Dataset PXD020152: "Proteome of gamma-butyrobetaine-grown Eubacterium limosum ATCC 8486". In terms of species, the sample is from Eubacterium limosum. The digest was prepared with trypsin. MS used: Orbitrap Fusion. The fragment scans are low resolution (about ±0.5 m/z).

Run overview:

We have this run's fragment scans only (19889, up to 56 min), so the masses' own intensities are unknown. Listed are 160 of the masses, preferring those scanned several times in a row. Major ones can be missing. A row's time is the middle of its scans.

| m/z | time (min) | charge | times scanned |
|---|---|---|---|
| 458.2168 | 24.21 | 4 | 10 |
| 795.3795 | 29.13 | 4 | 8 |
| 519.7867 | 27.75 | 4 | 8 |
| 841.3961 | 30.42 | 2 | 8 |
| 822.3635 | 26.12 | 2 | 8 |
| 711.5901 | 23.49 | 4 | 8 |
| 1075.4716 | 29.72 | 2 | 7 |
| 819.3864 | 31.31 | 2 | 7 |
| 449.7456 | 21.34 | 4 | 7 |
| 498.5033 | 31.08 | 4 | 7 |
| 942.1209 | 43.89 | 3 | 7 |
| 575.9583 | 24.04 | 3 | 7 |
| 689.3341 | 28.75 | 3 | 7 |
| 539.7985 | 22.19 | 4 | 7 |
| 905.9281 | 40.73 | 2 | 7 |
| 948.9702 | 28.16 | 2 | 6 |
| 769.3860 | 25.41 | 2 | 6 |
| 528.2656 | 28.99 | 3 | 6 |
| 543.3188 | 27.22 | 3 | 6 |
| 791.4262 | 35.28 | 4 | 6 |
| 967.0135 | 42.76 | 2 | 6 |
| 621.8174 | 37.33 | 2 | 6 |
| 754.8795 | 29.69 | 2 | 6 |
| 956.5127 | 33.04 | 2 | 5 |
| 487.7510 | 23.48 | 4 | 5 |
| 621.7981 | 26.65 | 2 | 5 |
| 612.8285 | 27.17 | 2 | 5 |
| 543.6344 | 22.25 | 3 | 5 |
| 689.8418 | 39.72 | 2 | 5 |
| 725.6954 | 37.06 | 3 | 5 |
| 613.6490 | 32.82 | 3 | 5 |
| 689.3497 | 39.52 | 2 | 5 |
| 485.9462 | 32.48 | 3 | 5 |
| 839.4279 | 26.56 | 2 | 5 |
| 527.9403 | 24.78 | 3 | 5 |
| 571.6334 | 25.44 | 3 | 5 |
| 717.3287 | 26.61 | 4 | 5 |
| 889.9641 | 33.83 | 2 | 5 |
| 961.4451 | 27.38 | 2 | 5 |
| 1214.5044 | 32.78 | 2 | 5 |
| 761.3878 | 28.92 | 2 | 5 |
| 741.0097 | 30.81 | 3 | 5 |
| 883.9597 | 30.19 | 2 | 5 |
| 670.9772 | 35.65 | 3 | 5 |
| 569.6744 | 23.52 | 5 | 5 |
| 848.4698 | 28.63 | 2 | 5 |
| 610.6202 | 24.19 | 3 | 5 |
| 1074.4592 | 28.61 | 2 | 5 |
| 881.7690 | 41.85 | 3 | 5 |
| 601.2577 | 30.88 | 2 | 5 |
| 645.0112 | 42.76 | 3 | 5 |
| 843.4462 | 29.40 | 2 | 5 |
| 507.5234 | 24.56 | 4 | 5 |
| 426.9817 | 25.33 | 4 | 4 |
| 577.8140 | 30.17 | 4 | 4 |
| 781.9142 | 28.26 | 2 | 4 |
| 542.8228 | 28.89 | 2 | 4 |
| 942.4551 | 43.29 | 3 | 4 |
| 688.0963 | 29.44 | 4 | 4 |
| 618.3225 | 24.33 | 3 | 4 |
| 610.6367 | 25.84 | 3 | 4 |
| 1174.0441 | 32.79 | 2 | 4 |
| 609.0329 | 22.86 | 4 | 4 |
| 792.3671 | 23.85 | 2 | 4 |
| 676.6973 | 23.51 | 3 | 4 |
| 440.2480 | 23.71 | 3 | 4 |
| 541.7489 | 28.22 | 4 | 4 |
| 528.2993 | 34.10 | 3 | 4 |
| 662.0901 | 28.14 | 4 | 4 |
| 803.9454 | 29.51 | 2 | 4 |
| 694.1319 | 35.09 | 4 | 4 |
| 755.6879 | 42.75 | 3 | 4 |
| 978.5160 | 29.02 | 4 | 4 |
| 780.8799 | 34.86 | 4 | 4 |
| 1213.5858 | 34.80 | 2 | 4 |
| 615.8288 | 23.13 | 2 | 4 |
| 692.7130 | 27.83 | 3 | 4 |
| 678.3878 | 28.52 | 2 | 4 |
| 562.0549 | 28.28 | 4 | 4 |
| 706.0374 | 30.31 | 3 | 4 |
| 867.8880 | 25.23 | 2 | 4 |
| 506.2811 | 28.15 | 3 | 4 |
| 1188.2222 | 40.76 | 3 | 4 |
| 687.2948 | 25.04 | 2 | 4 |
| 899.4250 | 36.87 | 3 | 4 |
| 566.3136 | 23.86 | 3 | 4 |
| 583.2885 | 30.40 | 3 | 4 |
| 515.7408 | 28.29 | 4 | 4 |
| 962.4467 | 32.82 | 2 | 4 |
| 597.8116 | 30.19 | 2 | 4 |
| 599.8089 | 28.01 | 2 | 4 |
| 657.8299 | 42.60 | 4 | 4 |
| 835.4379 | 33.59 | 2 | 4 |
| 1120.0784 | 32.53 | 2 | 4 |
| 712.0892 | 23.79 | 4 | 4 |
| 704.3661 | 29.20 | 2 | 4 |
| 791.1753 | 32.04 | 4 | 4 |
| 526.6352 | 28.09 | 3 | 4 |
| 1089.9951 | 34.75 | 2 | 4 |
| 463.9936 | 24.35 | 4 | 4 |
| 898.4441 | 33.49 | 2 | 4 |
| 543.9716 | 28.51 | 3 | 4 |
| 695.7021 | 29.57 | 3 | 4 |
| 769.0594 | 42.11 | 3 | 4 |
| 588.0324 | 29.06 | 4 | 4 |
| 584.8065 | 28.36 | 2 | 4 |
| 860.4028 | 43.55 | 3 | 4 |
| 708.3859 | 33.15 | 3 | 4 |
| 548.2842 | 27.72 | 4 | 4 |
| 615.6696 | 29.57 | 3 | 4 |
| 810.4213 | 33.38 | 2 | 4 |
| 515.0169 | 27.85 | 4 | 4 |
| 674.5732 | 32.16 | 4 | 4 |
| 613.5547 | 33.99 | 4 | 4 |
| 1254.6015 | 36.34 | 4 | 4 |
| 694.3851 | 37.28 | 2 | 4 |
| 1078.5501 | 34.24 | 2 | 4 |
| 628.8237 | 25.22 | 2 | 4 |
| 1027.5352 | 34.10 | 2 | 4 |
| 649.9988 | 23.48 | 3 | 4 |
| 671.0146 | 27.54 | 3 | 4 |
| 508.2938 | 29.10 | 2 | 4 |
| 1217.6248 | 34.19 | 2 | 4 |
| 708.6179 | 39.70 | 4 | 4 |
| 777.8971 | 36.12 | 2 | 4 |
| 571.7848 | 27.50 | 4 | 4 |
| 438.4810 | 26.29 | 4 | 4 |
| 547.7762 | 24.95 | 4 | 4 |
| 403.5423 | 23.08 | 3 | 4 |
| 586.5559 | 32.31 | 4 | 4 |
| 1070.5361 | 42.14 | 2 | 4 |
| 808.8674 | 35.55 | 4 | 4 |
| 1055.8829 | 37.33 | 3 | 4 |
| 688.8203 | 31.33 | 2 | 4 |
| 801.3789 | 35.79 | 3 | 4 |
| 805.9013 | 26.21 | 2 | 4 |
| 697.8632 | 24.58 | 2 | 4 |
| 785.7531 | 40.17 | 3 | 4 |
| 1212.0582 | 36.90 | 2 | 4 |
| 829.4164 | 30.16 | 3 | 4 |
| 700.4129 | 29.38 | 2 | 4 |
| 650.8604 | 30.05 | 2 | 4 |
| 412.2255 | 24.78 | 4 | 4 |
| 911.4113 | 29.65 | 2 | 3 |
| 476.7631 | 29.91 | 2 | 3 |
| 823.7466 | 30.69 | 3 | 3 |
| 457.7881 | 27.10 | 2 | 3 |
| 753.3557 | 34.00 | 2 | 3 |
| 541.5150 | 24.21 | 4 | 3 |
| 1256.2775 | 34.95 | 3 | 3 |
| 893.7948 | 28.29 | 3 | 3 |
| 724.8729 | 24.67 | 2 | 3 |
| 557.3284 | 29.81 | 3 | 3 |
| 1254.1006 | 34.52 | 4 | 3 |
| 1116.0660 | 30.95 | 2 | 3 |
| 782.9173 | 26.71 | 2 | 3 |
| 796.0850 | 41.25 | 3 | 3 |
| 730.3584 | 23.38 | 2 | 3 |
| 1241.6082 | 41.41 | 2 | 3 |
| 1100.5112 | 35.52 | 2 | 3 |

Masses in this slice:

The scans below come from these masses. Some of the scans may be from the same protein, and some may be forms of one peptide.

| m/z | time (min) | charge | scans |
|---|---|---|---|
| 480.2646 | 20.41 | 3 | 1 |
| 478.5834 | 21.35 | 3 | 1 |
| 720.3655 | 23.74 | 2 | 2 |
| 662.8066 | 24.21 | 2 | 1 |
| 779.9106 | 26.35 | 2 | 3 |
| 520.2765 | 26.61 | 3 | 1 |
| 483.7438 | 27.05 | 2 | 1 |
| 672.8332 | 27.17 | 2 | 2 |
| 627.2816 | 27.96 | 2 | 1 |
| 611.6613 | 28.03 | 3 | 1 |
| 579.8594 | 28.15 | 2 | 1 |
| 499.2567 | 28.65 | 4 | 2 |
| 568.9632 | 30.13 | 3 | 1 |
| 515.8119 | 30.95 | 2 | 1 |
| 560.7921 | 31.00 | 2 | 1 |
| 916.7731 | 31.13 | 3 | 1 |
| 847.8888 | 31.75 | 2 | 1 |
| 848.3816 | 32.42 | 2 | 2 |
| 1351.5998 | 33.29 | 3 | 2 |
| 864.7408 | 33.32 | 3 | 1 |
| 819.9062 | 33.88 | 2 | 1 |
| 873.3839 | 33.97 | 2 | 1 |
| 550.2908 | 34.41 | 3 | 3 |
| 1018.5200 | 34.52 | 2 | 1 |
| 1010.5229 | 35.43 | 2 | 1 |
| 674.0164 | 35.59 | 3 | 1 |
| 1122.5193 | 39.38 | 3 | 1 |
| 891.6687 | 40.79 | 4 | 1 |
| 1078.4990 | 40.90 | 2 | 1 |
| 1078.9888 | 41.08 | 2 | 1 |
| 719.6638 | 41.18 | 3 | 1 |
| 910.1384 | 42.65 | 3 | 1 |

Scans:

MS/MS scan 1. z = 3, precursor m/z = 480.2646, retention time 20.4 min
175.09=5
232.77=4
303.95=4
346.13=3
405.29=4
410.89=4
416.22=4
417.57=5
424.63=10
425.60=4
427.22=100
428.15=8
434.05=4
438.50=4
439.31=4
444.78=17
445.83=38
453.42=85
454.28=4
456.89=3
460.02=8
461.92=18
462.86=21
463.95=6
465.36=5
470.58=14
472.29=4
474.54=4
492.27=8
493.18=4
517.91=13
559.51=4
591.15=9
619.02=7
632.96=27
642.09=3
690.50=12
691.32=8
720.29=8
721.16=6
Candidate: RRPVPIEGETER - firm
Fragment ions: [(175.09, "y1"), (405.29, "y3"), (424.63, "b7++"), (453.42, "b8++"), (492.27, "b4-NH3"), (517.91, "b9++"), (591.15, "y5"), (632.96, "b11++ or y11-H2O++"), (642.09, "y11++"), (720.29, "y6")]

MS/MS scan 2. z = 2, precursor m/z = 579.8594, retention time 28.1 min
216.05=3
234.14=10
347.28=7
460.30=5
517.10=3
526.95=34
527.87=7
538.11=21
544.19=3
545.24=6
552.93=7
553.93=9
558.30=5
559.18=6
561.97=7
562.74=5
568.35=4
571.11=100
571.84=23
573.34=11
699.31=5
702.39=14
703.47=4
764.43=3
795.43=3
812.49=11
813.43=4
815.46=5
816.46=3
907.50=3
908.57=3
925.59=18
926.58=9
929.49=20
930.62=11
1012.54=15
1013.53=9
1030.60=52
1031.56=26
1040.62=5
Candidate: KTNLELLLSK - firm
Fragment ions: [(216.05, "y2-H2O"), (234.14, "y2"), (347.28, "y3"), (460.30, "y4"), (558.30, "a5"), (568.35, "b5-H2O"), (571.11, "parent-H2O++"), (571.84, "parent-NH3++"), (573.34, "y5"), (699.31, "b6"), (702.39, "y6"), (703.47, "y6 M+1"), (795.43, "b7-NH3"), (812.49, "b7"), (813.43, "b7 M+1"), (815.46, "y7"), (816.46, "y7 M+1"), (907.50, "b8-H2O"), (908.57, "b8-NH3"), (925.59, "b8"), (926.58, "b8 M+1"), (929.49, "y8"), (930.62, "y8 M+1"), (1012.54, "b9"), (1030.60, "y9"), (1031.56, "y9 M+1")]

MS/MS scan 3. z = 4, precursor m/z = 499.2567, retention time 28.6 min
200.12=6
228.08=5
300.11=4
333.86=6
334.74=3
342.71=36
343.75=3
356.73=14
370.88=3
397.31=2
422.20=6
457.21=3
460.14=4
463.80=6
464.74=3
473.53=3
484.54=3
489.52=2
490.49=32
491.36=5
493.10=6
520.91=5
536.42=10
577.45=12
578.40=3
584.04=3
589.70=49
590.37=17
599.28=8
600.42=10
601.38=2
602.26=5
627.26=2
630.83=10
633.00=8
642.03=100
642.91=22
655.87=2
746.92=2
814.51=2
Candidate: NLC[Carbamidomethyl]NPIEIIKDEN[Deamidated]GHVK - good
Fragment ions: [(200.12, "a2"), (342.71, "y6++"), (356.73, "b6++"), (520.91, "y9++"), (536.42, "y14+++"), (577.45, "y10++"), (589.70, "y15+++ or b10-H2O++"), (599.28, "b5"), (642.03, "y11++"), (655.87, "b11++")]

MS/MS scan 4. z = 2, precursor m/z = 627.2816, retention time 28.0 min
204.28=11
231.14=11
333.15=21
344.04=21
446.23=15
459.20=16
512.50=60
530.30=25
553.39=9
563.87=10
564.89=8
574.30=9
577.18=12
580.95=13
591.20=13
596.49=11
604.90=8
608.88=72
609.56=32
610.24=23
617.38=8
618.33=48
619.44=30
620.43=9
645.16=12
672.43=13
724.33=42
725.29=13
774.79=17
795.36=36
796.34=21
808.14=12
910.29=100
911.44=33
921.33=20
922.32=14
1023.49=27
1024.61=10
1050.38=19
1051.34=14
Candidate: DDIDADYLEGK - firm
Fragment ions: [(231.14, "b2"), (333.15, "y3"), (344.04, "b3"), (446.23, "y4"), (459.20, "b4"), (512.50, "y9++"), (530.30, "b5"), (618.33, "parent-H2O++"), (645.16, "b6"), (724.33, "y6"), (725.29, "y6 M+1"), (795.36, "y7"), (796.34, "y7 M+1"), (808.14, "b7"), (910.29, "y8"), (911.44, "y8 M+1"), (921.33, "b8"), (922.32, "b8 M+1"), (1023.49, "y9"), (1024.61, "y9 M+1"), (1050.38, "b9"), (1051.34, "b9 M+1")]

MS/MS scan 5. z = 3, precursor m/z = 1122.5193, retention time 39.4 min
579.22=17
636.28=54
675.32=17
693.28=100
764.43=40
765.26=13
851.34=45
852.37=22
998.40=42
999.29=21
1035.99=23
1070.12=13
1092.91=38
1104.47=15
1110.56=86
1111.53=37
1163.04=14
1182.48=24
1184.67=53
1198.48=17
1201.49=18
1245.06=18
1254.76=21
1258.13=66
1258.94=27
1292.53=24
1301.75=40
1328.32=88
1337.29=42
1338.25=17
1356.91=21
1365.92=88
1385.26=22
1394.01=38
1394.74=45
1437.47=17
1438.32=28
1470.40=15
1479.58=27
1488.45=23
Candidate: EYVVEELC[Carbamidomethyl]DEAFDKDIDIALFSAGGSTSER - good
Fragment ions: [(579.22, "y5"), (636.28, "y6"), (675.32, "y7-H2O"), (693.28, "y7"), (764.43, "y8"), (765.26, "y8 M+1"), (851.34, "y9"), (852.37, "y9 M+1"), (998.40, "y10"), (999.29, "y10 M+1"), (1035.99, "b17++"), (1092.91, "b18++"), (1111.53, "y11"), (1182.48, "y12"), (1184.67, "b20++"), (1258.13, "b21++"), (1292.53, "b22-H2O++"), (1301.75, "b22++"), (1328.32, "b23-H2O++"), (1337.29, "b23++"), (1365.92, "b24++"), (1385.26, "b25-H2O++"), (1394.01, "b25++"), (1438.32, "y26++"), (1488.45, "b27++")]

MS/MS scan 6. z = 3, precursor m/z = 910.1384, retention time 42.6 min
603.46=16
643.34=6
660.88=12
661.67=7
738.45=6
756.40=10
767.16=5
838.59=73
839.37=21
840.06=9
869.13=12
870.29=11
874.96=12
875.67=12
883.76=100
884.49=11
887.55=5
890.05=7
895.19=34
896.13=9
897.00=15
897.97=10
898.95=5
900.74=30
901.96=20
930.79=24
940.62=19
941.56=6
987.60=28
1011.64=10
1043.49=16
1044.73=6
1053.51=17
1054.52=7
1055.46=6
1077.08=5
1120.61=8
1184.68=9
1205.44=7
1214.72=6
Candidate: IDVDTVILAIGQGIDPEGM[Oxidation]DGLELTK - tentative; IDVDTVILAIGQGIDPEGM[Oxidation]DGIELTK - tentative
Mass alone cannot separate the I and L versions.
Fragment ions (first sequence): [(603.46, "y5"), (643.34, "b6"), (660.88, "y12++"), (738.45, "b7-H2O"), (756.40, "b7"), (838.59, "y16++"), (875.67, "b17++"), (895.19, "y17++"), (930.79, "y18++"), (940.62, "b9"), (941.56, "b9 M+1"), (1043.49, "y20++"), (1053.51, "b10"), (1184.68, "b23++"), (1205.44, "y11")]

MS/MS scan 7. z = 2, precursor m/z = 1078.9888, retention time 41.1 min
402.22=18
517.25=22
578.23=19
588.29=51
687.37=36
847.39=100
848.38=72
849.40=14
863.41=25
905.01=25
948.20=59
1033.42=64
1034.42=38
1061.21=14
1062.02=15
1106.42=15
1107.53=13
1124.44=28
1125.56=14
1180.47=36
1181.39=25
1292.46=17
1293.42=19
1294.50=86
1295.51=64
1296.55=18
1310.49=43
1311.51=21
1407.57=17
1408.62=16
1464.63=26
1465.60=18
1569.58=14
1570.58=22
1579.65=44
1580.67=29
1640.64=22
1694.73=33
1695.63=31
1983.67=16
Candidate: DFSIDN[Deamidated]GINFWC[Carbamidomethyl]VADNIR - good
Fragment ions: [(402.22, "y3"), (517.25, "y4"), (578.23, "b5"), (588.29, "y5"), (687.37, "y6"), (847.39, "y7"), (863.41, "b8"), (948.20, "y16++"), (1033.42, "y8"), (1034.42, "y8 M+1"), (1106.42, "b10-H2O"), (1107.53, "b10-H2O M+1"), (1124.44, "b10"), (1125.56, "b10 M+1"), (1180.47, "y9"), (1181.39, "y9 M+1"), (1292.46, "b11-H2O"), (1293.42, "b11-NH3"), (1294.50, "y10"), (1295.51, "y10 M+1"), (1310.49, "b11"), (1311.51, "b11 M+1"), (1407.57, "y11"), (1408.62, "y11 M+1"), (1464.63, "y12"), (1465.60, "y12 M+1"), (1569.58, "b13"), (1579.65, "y13"), (1580.67, "y13 M+1"), (1640.64, "b14"), (1694.73, "y14"), (1695.63, "y14 M+1")]

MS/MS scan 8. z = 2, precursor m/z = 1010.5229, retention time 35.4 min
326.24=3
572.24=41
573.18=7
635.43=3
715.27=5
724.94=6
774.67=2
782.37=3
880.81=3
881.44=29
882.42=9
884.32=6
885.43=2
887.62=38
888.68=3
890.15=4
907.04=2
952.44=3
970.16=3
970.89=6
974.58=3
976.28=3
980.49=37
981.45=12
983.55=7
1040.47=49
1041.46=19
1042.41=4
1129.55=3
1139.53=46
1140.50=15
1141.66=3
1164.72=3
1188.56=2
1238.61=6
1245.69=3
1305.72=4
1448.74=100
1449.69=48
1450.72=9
Candidate: MDPEVPLVVPEVNPEDLK - good
Fragment ions: [(572.24, "b5"), (573.18, "b5 M+1"), (715.27, "y6"), (724.94, "y13++"), (782.37, "b7"), (881.44, "b8"), (882.42, "b8 M+1"), (887.62, "y16++"), (952.44, "a9"), (980.49, "b9"), (981.45, "b9 M+1"), (1040.47, "y9"), (1041.46, "y9 M+1"), (1139.53, "y10"), (1140.50, "y10 M+1"), (1188.56, "b11-H2O"), (1238.61, "y11"), (1305.72, "b12"), (1448.74, "y13"), (1449.69, "y13 M+1")]

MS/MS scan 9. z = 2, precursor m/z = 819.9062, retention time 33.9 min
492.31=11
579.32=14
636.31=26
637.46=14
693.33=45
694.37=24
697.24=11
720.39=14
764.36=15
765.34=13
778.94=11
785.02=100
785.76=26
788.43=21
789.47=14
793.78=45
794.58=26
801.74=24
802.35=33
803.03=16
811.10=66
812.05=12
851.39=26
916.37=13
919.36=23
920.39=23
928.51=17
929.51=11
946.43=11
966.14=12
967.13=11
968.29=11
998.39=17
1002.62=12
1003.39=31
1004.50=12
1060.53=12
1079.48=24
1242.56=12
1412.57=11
Against scan 5, the neutral mass is about 1726.74 Da lighter. The peaks in common include scan 5's y5, y6, y7, y8, y9 and y10.
Candidate: DIDIALFSAGGSTSER - good
Fragment ions: [(492.31, "y4"), (579.32, "y5"), (636.31, "y6"), (637.46, "y6 M+1"), (693.33, "y7"), (694.37, "y7 M+1"), (764.36, "y8"), (788.43, "b7"), (811.10, "parent-H2O++"), (851.39, "y9"), (928.51, "b9-H2O"), (929.51, "b9-H2O M+1"), (946.43, "b9"), (998.39, "y10"), (1003.39, "b10"), (1004.50, "b10 M+1"), (1060.53, "b11")]

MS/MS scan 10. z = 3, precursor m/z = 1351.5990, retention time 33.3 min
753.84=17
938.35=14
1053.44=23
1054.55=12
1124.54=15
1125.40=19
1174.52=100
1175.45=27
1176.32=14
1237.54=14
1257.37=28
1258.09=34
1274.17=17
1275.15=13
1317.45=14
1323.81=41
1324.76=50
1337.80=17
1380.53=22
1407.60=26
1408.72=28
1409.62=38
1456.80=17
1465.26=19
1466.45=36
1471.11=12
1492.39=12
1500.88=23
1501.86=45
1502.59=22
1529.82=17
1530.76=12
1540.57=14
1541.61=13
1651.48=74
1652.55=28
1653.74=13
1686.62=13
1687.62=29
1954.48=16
Candidate: HIGDC[Carbamidomethyl]VAPC[Carbamidomethyl]QLEC[Carbamidomethyl]PGQTDC[Carbamidomethyl]QGYVGLIAN[Deamidated]GEYEEAIK - good
Fragment ions: [(753.84, "y14++"), (938.35, "y8"), (1053.44, "y9"), (1054.55, "y9 M+1"), (1124.54, "y10"), (1237.54, "y11"), (1257.37, "y23++"), (1274.17, "b22++"), (1323.81, "b23++"), (1380.53, "b12"), (1407.60, "y13"), (1408.72, "b25++"), (1465.26, "b26++"), (1500.88, "b27++"), (1540.57, "b13"), (1541.61, "b13 M+1"), (1651.48, "b30++"), (1686.62, "y30++")]

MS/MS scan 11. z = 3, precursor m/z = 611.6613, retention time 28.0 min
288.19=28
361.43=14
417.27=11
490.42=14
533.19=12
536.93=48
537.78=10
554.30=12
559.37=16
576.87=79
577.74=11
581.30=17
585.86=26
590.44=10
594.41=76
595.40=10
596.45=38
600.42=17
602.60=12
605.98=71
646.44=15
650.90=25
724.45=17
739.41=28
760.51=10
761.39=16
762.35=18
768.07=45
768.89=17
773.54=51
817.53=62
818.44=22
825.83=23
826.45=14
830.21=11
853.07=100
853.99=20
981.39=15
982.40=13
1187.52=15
Candidate: KAVSFIN[Deamidated]GYLQGHEIR - firm
Fragment ions: [(288.19, "y2"), (417.27, "y3"), (533.19, "b5"), (536.93, "y9++"), (554.30, "y4"), (594.41, "y10++"), (605.98, "parent-H2O+++"), (646.44, "b6"), (650.90, "y11++"), (724.45, "y12++"), (739.41, "y6"), (761.39, "b7"), (768.07, "y13++"), (773.54, "b14++"), (817.53, "y14++"), (830.21, "b15++"), (853.07, "y15++"), (981.39, "b9"), (1187.52, "y10")]

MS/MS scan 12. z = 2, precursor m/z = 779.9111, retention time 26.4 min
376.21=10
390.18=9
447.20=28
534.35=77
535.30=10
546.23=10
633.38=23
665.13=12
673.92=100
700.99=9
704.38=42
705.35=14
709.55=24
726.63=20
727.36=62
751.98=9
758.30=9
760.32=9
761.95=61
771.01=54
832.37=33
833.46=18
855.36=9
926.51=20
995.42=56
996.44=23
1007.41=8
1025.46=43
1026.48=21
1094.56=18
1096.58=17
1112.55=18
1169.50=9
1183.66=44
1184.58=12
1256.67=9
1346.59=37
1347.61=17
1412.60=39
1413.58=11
Candidate: IVYSTYQAVSGSGVK - firm
Fragment ions: [(376.21, "b3"), (390.18, "y4"), (447.20, "y5"), (534.35, "y6"), (535.30, "y6 M+1"), (546.23, "b5-H2O"), (633.38, "y7"), (673.92, "y13++"), (704.38, "y8"), (705.35, "y8 M+1"), (727.36, "b6"), (771.01, "parent-H2O++"), (832.37, "y9"), (833.46, "y9 M+1"), (855.36, "b7"), (926.51, "b8"), (995.42, "y10"), (996.44, "y10 M+1"), (1007.41, "b9-H2O"), (1025.46, "b9"), (1026.48, "b9 M+1"), (1094.56, "b10-H2O"), (1096.58, "y11"), (1112.55, "b10"), (1169.50, "b11"), (1183.66, "y12"), (1184.58, "y12 M+1"), (1256.67, "b12"), (1346.59, "y13"), (1347.61, "y13 M+1"), (1412.60, "b14"), (1413.58, "b14 M+1")]

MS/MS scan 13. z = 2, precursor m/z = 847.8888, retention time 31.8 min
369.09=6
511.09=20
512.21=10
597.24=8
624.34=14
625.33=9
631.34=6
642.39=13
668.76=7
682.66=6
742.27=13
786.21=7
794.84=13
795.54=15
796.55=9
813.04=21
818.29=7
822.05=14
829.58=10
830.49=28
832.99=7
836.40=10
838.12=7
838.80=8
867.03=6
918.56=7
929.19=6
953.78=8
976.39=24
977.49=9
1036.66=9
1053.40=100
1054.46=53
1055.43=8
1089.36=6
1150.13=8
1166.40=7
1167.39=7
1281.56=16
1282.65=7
Candidate: ENGIDIPTLC[Carbamidomethyl]YDER - good
Fragment ions: [(511.09, "b5-H2O"), (624.34, "b6-H2O"), (642.39, "b6"), (742.27, "y5"), (838.80, "parent-H2O++"), (1053.40, "y8"), (1054.46, "y8 M+1"), (1166.40, "y9"), (1281.56, "y10"), (1282.65, "y10 M+1")]

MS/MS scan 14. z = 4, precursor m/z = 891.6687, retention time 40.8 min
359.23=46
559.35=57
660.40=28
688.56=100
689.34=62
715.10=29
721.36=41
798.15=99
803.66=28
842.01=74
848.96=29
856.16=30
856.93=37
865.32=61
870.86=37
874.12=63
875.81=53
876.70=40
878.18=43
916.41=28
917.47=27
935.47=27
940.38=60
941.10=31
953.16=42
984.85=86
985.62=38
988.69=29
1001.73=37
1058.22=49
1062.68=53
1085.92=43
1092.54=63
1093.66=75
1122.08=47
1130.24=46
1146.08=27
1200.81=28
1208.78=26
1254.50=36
Candidate: FNTVVADEETFTTNLEGVFAGGDC[Carbamidomethyl]ANDGASIAIR at M+2 - fair
Fragment ions: [(359.23, "y3"), (559.35, "y5"), (660.40, "y13++"), (875.81, "y18++"), (916.41, "y9"), (940.38, "y19++"), (984.85, "b18++"), (1058.22, "b19++"), (1093.66, "b20++"), (1122.08, "b21++"), (1146.08, "y23-H2O++")]

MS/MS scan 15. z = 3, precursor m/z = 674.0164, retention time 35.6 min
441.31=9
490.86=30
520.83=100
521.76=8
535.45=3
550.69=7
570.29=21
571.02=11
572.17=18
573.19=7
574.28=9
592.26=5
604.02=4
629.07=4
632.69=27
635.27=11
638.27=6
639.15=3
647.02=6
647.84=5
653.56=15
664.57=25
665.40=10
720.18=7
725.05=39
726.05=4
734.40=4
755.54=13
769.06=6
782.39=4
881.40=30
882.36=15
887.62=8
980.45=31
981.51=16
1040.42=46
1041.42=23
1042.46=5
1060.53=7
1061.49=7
Same neutral mass as scan 8, at another charge and at about the same time. The peaks in common include scan 8's b5, b7, b8, b9, y9, y13++ and y16++.
Candidate: MDPEVPLVVPEVNPEDLK - good
Fragment ions: [(441.31, "b8++"), (490.86, "b9++"), (520.83, "y9++"), (570.29, "y10++"), (572.17, "b5"), (573.19, "b5 M+1"), (604.02, "b11++"), (653.56, "b12++"), (725.05, "y13++"), (782.39, "b7"), (881.40, "b8"), (882.36, "b8 M+1"), (887.62, "y16++"), (980.45, "b9"), (981.51, "b9 M+1"), (1040.42, "y9"), (1041.42, "y9 M+1")]

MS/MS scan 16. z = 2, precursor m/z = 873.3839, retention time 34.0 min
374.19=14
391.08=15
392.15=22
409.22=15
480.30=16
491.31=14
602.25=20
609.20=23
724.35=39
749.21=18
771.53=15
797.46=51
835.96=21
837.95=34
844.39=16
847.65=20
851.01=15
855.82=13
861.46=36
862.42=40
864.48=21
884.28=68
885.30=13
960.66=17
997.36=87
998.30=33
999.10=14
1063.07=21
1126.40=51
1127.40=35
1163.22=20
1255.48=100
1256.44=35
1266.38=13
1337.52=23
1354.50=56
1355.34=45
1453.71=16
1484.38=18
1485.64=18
Candidate: EYVVEELC[Carbamidomethyl]DEAFDK - firm
Fragment ions: [(374.19, "b3-H2O"), (391.08, "y3-H2O"), (392.15, "b3"), (409.22, "y3"), (480.30, "y4"), (491.31, "b4"), (602.25, "b5-H2O"), (609.20, "y5"), (724.35, "y6"), (749.21, "b6"), (844.39, "b7-H2O"), (862.42, "b7"), (864.48, "parent-H2O++"), (884.28, "y7"), (885.30, "y7 M+1"), (997.36, "y8"), (998.30, "y8 M+1"), (1126.40, "y9"), (1127.40, "y9 M+1"), (1255.48, "y10"), (1256.44, "y10 M+1"), (1266.38, "b10"), (1337.52, "b11"), (1354.50, "y11"), (1355.34, "y11 M+1"), (1453.71, "y12")]

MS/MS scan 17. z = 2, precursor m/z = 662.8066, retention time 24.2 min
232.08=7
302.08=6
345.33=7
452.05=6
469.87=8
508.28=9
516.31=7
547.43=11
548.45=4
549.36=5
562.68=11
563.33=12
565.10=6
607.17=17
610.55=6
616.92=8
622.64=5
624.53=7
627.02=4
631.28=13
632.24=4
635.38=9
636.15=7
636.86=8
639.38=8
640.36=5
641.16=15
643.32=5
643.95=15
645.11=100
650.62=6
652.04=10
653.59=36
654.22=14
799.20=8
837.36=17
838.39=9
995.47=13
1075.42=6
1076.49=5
Candidate: EAEGTN[Deamidated]DVYIGR - good
Fragment ions: [(232.08, "y2"), (302.08, "a3"), (345.33, "y3"), (469.87, "y8++"), (508.28, "y4"), (562.68, "y10++"), (607.17, "y5"), (653.59, "parent-H2O++"), (799.20, "b8-H2O"), (837.36, "y7"), (838.39, "y7 M+1"), (995.47, "y9"), (1075.42, "b10-H2O")]

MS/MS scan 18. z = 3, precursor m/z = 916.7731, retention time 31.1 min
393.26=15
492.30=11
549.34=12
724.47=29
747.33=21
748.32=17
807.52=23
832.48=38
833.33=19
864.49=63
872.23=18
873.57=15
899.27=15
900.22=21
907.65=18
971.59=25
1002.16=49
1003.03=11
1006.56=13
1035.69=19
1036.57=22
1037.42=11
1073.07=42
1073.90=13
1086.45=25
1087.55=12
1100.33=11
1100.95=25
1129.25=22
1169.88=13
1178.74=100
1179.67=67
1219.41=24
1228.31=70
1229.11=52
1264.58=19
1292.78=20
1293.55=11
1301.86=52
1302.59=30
Candidate: RTVAEMPAEQEEIEEAQEEGVVFK - good
Fragment ions: [(393.26, "y3"), (492.30, "y4"), (549.34, "y5"), (807.52, "y7 or b14++"), (872.23, "b15++"), (873.57, "y15-H2O++"), (907.65, "b16++"), (971.59, "b17++"), (1006.56, "y9"), (1100.95, "b19++"), (1129.25, "b20++"), (1178.74, "b21++"), (1228.31, "b22++"), (1264.58, "y11"), (1292.78, "b23-H2O++"), (1301.86, "b23++")]

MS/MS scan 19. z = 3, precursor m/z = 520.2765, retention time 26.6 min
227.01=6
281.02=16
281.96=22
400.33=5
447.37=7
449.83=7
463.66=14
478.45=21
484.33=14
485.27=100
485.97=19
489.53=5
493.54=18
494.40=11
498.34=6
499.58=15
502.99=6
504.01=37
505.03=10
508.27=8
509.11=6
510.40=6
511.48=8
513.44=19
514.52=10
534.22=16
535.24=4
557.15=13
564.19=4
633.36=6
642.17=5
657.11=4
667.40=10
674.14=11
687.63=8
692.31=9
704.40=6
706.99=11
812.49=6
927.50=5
Same neutral mass as scan 12, at another charge and at about the same time. The peaks in common include that scan's y5, y6, y7, y8 and y13++.
Candidate: IVYSTYQAVSGSGVK - good
Fragment ions: [(447.37, "y5"), (489.53, "y10-H2O++"), (498.34, "y10++"), (513.44, "b9++"), (534.22, "y6"), (535.24, "y6 M+1"), (557.15, "b10++"), (564.19, "b5"), (633.36, "y7"), (674.14, "y13++"), (704.40, "y8"), (706.99, "b14++")]

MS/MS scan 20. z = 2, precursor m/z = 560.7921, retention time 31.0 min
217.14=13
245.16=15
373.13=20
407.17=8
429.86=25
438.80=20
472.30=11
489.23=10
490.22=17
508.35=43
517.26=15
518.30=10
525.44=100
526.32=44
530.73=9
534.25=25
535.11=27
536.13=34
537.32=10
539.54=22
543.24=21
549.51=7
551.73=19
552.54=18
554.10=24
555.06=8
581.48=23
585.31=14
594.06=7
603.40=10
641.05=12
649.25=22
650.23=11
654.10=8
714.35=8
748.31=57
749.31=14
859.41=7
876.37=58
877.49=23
Candidate: MLQVLEEMK - firm
Fragment ions: [(217.14, "a2"), (245.16, "b2"), (373.13, "b3"), (407.17, "y3"), (438.80, "y7++"), (472.30, "b4"), (536.13, "y4"), (537.32, "y4 M+1"), (551.73, "parent-H2O++"), (585.31, "b5"), (649.25, "y5"), (650.23, "y5 M+1"), (714.35, "b6"), (748.31, "y6"), (749.31, "y6 M+1"), (859.41, "y7-NH3"), (876.37, "y7"), (877.49, "y7 M+1")]

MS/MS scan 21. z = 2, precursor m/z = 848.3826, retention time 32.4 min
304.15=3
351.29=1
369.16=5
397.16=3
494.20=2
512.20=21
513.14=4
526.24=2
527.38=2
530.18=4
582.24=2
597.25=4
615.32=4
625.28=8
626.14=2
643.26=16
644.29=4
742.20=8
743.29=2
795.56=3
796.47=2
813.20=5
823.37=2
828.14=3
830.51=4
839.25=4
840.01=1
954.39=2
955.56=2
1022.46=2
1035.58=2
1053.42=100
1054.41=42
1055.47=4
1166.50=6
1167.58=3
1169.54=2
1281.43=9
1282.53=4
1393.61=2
Against scan 13, this peptide measures about 0.99 Da heavier. Shared peaks include scan 13's y5, y8, y9 and y10.
Candidate: EN[Deamidated]GIDIPTLC[Carbamidomethyl]YDER - good
Fragment ions: [(304.15, "y2"), (397.16, "b4-H2O"), (512.20, "b5-H2O"), (530.18, "b5"), (582.24, "y4"), (615.32, "a6"), (625.28, "b6-H2O"), (643.26, "b6"), (644.29, "b6 M+1"), (742.20, "y5"), (743.29, "y5 M+1"), (823.37, "b8-H2O"), (839.25, "parent-H2O++"), (954.39, "b9"), (955.56, "b9 M+1"), (1053.42, "y8"), (1054.41, "y8 M+1"), (1166.50, "y9"), (1167.58, "y9 M+1"), (1281.43, "y10"), (1282.53, "y10 M+1")]

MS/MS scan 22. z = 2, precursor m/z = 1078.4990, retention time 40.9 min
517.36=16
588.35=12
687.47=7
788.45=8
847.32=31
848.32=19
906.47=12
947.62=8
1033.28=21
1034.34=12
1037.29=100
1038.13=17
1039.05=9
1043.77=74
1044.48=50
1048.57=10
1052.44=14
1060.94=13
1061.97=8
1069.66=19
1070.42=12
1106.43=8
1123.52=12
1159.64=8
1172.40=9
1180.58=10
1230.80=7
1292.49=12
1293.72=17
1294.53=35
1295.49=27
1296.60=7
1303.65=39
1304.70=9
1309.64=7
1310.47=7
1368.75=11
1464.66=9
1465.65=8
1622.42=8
Against scan 7, this peptide measures about 0.98 Da lighter. Recurring here: that scan's y4, y5, y6, y7, y8, y9, y10 and y12.
Candidate: DFSIDNGINFWC[Carbamidomethyl]VADNIR - firm
Fragment ions: [(517.36, "y4"), (588.35, "y5"), (687.47, "y6"), (847.32, "y7"), (848.32, "y7 M+1"), (947.62, "y16++"), (1033.28, "y8"), (1034.34, "y8 M+1"), (1069.66, "parent-H2O++"), (1106.43, "b10-NH3"), (1123.52, "b10"), (1180.58, "y9"), (1292.49, "b11-NH3"), (1294.53, "y10"), (1295.49, "y10 M+1"), (1309.64, "b11"), (1310.47, "b11 M+1"), (1464.66, "y12"), (1465.65, "y12 M+1")]

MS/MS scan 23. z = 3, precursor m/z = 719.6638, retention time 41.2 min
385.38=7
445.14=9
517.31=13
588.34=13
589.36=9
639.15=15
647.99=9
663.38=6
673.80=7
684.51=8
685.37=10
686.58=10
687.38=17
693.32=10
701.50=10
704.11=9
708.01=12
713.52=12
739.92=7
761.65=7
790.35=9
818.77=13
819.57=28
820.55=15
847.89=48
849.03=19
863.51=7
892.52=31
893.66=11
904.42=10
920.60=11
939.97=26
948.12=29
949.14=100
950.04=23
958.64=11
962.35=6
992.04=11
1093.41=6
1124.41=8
Same neutral mass as scan 7, at another charge and at about the same time. Recurring here: scan 7's b8, b10, y4, y5, y6 and y16++.
Candidate: DFSIDN[Deamidated]GINFWC[Carbamidomethyl]VADNIR - good
Fragment ions: [(385.38, "y3-NH3"), (445.14, "b4-H2O"), (517.31, "y4"), (588.34, "y5"), (647.99, "y10++"), (687.38, "y6"), (693.32, "b6"), (790.35, "y13++"), (847.89, "y14++"), (863.51, "b8"), (904.42, "y15++"), (948.12, "y16++"), (992.04, "b17++"), (1124.41, "b10")]

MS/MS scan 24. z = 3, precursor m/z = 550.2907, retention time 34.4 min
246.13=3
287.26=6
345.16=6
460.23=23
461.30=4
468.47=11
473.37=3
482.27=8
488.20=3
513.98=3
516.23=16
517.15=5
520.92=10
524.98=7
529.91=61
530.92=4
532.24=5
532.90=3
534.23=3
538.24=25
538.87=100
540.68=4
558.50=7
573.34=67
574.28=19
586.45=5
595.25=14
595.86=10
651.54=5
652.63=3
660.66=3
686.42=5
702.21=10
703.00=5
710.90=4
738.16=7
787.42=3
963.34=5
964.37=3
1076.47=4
Candidate: EVTGFAEQTILDVAR - firm
Fragment ions: [(246.13, "y2"), (287.26, "y5++"), (345.16, "y3"), (460.23, "y4"), (461.30, "y4 M+1"), (473.37, "b9-H2O++"), (482.27, "b9++"), (516.23, "b5-H2O"), (517.15, "b5-H2O M+1"), (529.91, "b10-H2O++"), (534.23, "b5"), (538.87, "b10++"), (558.50, "y10++"), (573.34, "y5"), (574.28, "y5 M+1"), (586.45, "b11-H2O++"), (595.25, "b11++"), (686.42, "y6"), (702.21, "b13++ or y13-H2O++"), (710.90, "y13++"), (787.42, "y7"), (963.34, "b9"), (964.37, "b9 M+1"), (1076.47, "b10")]

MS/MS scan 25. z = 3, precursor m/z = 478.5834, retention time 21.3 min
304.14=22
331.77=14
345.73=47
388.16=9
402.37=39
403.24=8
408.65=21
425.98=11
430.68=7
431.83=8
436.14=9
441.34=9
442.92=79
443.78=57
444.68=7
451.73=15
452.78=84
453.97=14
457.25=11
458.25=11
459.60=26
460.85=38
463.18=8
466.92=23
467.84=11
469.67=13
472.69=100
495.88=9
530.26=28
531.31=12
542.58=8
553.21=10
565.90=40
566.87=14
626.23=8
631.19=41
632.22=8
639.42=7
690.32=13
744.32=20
Candidate: RPPMAHLTPEER - firm
Fragment ions: [(304.14, "y2"), (345.73, "b6++"), (402.37, "b7++"), (441.34, "y7++"), (452.78, "b8++"), (472.69, "parent-H2O+++"), (530.26, "y4"), (531.31, "y4 M+1"), (542.58, "y9++"), (553.21, "b5"), (565.90, "b10++"), (631.19, "y5"), (632.22, "y5 M+1"), (639.42, "y11++"), (690.32, "b6"), (744.32, "y6")]

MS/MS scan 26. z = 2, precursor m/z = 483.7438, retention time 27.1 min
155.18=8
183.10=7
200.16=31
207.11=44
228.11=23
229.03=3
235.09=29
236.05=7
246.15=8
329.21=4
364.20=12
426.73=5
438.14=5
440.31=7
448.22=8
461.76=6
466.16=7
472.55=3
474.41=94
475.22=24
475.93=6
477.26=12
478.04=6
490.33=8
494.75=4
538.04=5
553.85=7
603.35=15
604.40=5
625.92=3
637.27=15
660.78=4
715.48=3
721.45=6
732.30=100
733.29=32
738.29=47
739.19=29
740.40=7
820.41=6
Candidate: SFEIEDVK - firm
Fragment ions: [(207.11, "a2"), (228.11, "y2-H2O"), (235.09, "b2"), (246.15, "y2"), (364.20, "b3"), (440.31, "y7++"), (474.41, "parent-H2O++"), (477.26, "b4"), (490.33, "y4"), (603.35, "y5"), (604.40, "y5 M+1"), (721.45, "b6"), (732.30, "y6"), (733.29, "y6 M+1"), (820.41, "b7")]

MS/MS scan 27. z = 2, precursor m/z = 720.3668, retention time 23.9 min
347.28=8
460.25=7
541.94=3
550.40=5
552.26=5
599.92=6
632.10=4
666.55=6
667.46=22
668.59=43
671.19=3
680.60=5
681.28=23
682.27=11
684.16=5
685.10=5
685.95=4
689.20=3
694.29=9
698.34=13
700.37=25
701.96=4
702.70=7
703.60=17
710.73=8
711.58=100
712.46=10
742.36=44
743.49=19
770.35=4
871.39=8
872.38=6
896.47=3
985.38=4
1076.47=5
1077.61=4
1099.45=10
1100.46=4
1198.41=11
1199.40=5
Candidate: QIVNNEPANLGDR - firm
Fragment ions: [(347.28, "y3"), (460.25, "y4"), (550.40, "y10++"), (552.26, "b5-NH3"), (599.92, "y11++"), (681.28, "b6-NH3"), (682.27, "b6-NH3 M+1"), (698.34, "b6"), (711.58, "parent-H2O++"), (742.36, "y7"), (743.49, "y7 M+1"), (871.39, "y8"), (872.38, "y8 M+1"), (985.38, "y9"), (1076.47, "b10-NH3"), (1077.61, "b10-NH3 M+1"), (1099.45, "y10"), (1100.46, "y10 M+1"), (1198.41, "y11"), (1199.40, "y11 M+1")]

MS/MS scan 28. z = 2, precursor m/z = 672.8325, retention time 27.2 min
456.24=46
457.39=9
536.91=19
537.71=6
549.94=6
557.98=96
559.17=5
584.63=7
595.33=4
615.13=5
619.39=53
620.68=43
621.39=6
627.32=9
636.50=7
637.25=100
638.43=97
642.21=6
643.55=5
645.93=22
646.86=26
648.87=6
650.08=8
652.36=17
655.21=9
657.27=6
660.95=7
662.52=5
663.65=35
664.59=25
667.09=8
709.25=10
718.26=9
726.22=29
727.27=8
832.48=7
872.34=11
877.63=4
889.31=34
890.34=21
Candidate: DDPANNVYPLAR - firm
Fragment ions: [(456.24, "y4"), (457.39, "y4 M+1"), (557.98, "y10++"), (619.39, "y5"), (627.32, "b6"), (663.65, "parent-H2O++"), (709.25, "b7-NH3"), (718.26, "y6"), (726.22, "b7"), (727.27, "b7 M+1"), (832.48, "y7"), (872.34, "b8-NH3"), (889.31, "b8"), (890.34, "b8 M+1")]

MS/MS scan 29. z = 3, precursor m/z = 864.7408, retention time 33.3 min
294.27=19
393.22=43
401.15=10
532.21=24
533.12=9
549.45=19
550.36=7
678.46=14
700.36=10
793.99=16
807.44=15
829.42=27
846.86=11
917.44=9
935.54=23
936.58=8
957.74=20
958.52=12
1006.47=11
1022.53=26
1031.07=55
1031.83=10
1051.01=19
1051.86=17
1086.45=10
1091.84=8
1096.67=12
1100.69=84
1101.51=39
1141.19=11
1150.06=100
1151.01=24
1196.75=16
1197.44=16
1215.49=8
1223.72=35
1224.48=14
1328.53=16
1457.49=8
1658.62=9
Compared with scan 18, this peptide measures about 156.10 Da lighter. Shared peaks include that scan's y3, y5 and y9. Moved by the same mass, divided by the ion's charge: scan 18's b15++ to 793.99 (b14++ here), b20++ to 1051.01 (b19++ here), b21++ to 1100.69 (b20++ here), b22++ to 1150.06 (b21++ here), b23++ to 1223.72 (b22++ here).
Candidate: TVAEMPAEQEEIEEAQEEGVVFK - firm
Fragment ions: [(294.27, "y2"), (393.22, "y3"), (401.15, "b4"), (532.21, "b5"), (533.12, "b5 M+1"), (549.45, "y5"), (550.36, "y5 M+1"), (678.46, "y6"), (700.36, "b7"), (793.99, "b14++"), (807.44, "y7"), (829.42, "b8 or b15++"), (917.44, "y8-H2O"), (935.54, "y8"), (936.58, "y8 M+1"), (957.74, "b17++ or b9"), (1006.47, "y9"), (1031.07, "y18++"), (1051.01, "b19++"), (1086.45, "b10"), (1096.67, "y19++"), (1100.69, "b20++"), (1141.19, "b21-H2O++"), (1150.06, "b21++"), (1196.75, "y21++"), (1215.49, "b11"), (1223.72, "b22++"), (1328.53, "b12"), (1457.49, "b13")]

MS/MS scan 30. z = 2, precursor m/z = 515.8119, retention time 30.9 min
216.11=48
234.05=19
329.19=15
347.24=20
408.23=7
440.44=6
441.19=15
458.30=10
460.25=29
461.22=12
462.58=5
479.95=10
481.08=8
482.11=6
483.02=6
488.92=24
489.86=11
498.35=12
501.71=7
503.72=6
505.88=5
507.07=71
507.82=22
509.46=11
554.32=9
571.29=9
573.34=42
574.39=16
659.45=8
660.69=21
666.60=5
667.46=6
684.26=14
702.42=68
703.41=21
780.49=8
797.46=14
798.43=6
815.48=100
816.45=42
Against scan 2, the neutral mass is about 128.10 Da lighter. The peaks in common include scan 2's y2, y3, y4, y5, y6 and y7. Moved by the same mass: that scan's b6 to 571.29 (b5 here), b8 to 797.46 (b7 here).
Candidate: TNLELLLSK - firm
Fragment ions: [(216.11, "b2"), (234.05, "y2"), (329.19, "b3"), (347.24, "y3"), (408.23, "y7++"), (441.19, "b4-NH3"), (458.30, "b4"), (460.25, "y4"), (461.22, "y4 M+1"), (507.07, "parent-H2O++"), (554.32, "b5-NH3"), (571.29, "b5"), (573.34, "y5"), (574.39, "y5 M+1"), (667.46, "b6-NH3"), (702.42, "y6"), (703.41, "y6 M+1"), (780.49, "b7-NH3"), (797.46, "b7"), (815.48, "y7"), (816.45, "y7 M+1")]

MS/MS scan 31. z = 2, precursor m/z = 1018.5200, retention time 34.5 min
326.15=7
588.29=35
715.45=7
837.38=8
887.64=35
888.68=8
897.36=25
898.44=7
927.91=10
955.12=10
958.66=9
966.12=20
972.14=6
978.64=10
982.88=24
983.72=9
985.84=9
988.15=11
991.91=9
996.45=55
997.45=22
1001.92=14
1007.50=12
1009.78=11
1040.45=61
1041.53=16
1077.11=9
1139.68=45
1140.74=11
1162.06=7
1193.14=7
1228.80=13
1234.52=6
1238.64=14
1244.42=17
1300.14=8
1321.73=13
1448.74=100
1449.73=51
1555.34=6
Relative to scan 8, the neutral mass is about 15.99 Da heavier. Recurring here: that scan's y6, y9, y10, y11, y13 and y16++. Shifted by that mass: scan 8's b5 to 588.29, b8 to 897.36, b9 to 996.45, b12 to 1321.73.
Candidate: M[Oxidation]DPEVPLVVPEVNPEDLK - good
Fragment ions: [(588.29, "b5"), (715.45, "y6"), (887.64, "y16++"), (897.36, "b8"), (898.44, "b8 M+1"), (996.45, "b9"), (997.45, "b9 M+1"), (1009.78, "parent-H2O++"), (1040.45, "y9"), (1041.53, "y9 M+1"), (1139.68, "y10"), (1140.74, "y10 M+1"), (1238.64, "y11"), (1321.73, "b12"), (1448.74, "y13"), (1449.73, "y13 M+1")]

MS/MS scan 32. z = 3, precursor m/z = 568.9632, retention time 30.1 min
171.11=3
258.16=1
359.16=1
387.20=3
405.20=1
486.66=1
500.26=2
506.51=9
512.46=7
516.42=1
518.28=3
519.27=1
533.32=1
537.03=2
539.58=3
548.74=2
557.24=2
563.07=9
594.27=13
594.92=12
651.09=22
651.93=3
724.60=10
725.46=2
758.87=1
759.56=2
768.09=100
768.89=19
Compared with scan 11, this peptide measures about 128.09 Da lighter. The peaks in common include scan 11's y9++, y11++, y12++ and y13++. Moved by the same mass: scan 11's b6 to 518.28 (b5 here).
Candidate: AVSFIN[Deamidated]GYLQGHEIR - fair; AVSFINGYLQ[Deamidated]GHEIR - speculative
The peaks do not settle the modification site.
Fragment ions (first sequence): [(171.11, "b2"), (387.20, "b4-H2O"), (506.51, "y13-H2O+++"), (512.46, "y13+++"), (518.28, "b5"), (519.27, "b5 M+1"), (537.03, "y9++"), (563.07, "parent-H2O+++"), (594.27, "y10++ or y5-NH3"), (651.09, "y11++"), (724.60, "y12++"), (768.09, "y13++")]

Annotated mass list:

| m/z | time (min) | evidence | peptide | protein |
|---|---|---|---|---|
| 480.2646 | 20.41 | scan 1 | RRPVPIEGETER | Molybdopterin oxidoreductase (A0AAC9W354) |
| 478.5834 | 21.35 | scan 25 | RPPMAHLTPEER | Molybdopterin oxidoreductase (A0AAC9W354) |
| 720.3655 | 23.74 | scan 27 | QIVNNEPANLGDR | Molybdopterin oxidoreductase (A0AAC9W354) |
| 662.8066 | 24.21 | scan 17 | EAEGTN[Deamidated]DVYIGR | asd |
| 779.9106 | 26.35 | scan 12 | IVYSTYQAVSGSGVK | asd |
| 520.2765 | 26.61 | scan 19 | IVYSTYQAVSGSGVK | asd |
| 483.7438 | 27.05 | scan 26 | SFEIEDVK | asd |
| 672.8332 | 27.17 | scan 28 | DDPANNVYPLAR | asd |
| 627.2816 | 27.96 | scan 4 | DDIDADYLEGK | Molybdopterin oxidoreductase (A0AAC9W354) |
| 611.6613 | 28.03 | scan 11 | KAVSFIN[Deamidated]GYLQGHEIR | Molybdopterin oxidoreductase (A0AAC9W354) |
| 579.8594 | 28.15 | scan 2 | KTNLELLLSK | Molybdopterin oxidoreductase (A0AAC9W354) |
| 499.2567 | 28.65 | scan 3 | NLC[Carbamidomethyl]NPIEIIKDEN[Deamidated]GHVK | Molybdopterin oxidoreductase (A0AAC9W354) |
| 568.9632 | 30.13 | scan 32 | AVSFIN[Deamidated]GYLQGHEIR (uncertain) | Molybdopterin oxidoreductase (A0AAC9W354), if the peptide is right |
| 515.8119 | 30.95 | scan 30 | TNLELLLSK | Molybdopterin oxidoreductase (A0AAC9W354) |
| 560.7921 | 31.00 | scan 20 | MLQVLEEMK | asd |
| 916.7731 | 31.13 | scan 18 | RTVAEMPAEQEEIEEAQEEGVVFK | Molybdopterin oxidoreductase (A0AAC9W354) |
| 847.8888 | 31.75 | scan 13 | ENGIDIPTLC[Carbamidomethyl]YDER | Molybdopterin oxidoreductase (A0AAC9W354) |
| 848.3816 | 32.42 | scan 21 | EN[Deamidated]GIDIPTLC[Carbamidomethyl]YDER | Molybdopterin oxidoreductase (A0AAC9W354) |
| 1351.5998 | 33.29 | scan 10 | HIGDC[Carbamidomethyl]VAPC[Carbamidomethyl]QLEC[Carbamidomethyl]PGQTDC[Carbamidomethyl]QGYVGLIAN[Deamidated]GEYEEAIK | Molybdopterin oxidoreductase (A0AAC9W354) |
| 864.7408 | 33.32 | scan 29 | TVAEMPAEQEEIEEAQEEGVVFK | Molybdopterin oxidoreductase (A0AAC9W354) |
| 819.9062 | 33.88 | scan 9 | DIDIALFSAGGSTSER | asd |
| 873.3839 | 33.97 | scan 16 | EYVVEELC[Carbamidomethyl]DEAFDK | asd |
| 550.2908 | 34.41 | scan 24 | EVTGFAEQTILDVAR | Molybdopterin oxidoreductase (A0AAC9W354) |
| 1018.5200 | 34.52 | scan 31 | M[Oxidation]DPEVPLVVPEVNPEDLK | asd |
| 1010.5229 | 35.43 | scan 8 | MDPEVPLVVPEVNPEDLK | asd |
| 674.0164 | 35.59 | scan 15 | MDPEVPLVVPEVNPEDLK | asd |
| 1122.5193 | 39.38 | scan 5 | EYVVEELC[Carbamidomethyl]DEAFDKDIDIALFSAGGSTSER | asd |
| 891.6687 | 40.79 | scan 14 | FNTVVADEETFTTNLEGVFAGGDC[Carbamidomethyl]ANDGASIAIR at M+2 (uncertain) | Molybdopterin oxidoreductase (A0AAC9W354), if the peptide is right |
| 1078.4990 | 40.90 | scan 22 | DFSIDNGINFWC[Carbamidomethyl]VADNIR | asd |
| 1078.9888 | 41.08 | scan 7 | DFSIDN[Deamidated]GINFWC[Carbamidomethyl]VADNIR | asd |
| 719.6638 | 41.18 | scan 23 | DFSIDN[Deamidated]GINFWC[Carbamidomethyl]VADNIR | asd |
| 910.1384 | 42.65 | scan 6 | IDVDTVILAIGQGIDPEGM[Oxidation]DGLELTK (I or L uncertain) | Molybdopterin oxidoreductase (A0AAC9W354) |

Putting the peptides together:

- Scans 1, 2, 3, 4, 6, 10, 11, 13, 18, 21, 24, 25, 27, 29 and 30: 14 peptides of Molybdopterin oxidoreductase (B2M23_10135, A0AAC9W354). These scans cover residues 12-40, 86-131, 312-324, 355-395, 413-450, 491-506, 516-526 and 531-542 of its 1168 residues. Scans 14 and 32 may belong here too.
- Scans 5, 7, 8, 9, 12, 15, 16, 17, 19, 20, 22, 23, 26, 28 and 31: 10 peptides of Aspartate-semialdehyde dehydrogenase (asd, A0AAC9QUM8). These scans cover residues 19-27, 52-81, 102-119, 151-165, 248-255, 268-291 and 295-312 of its 332 residues.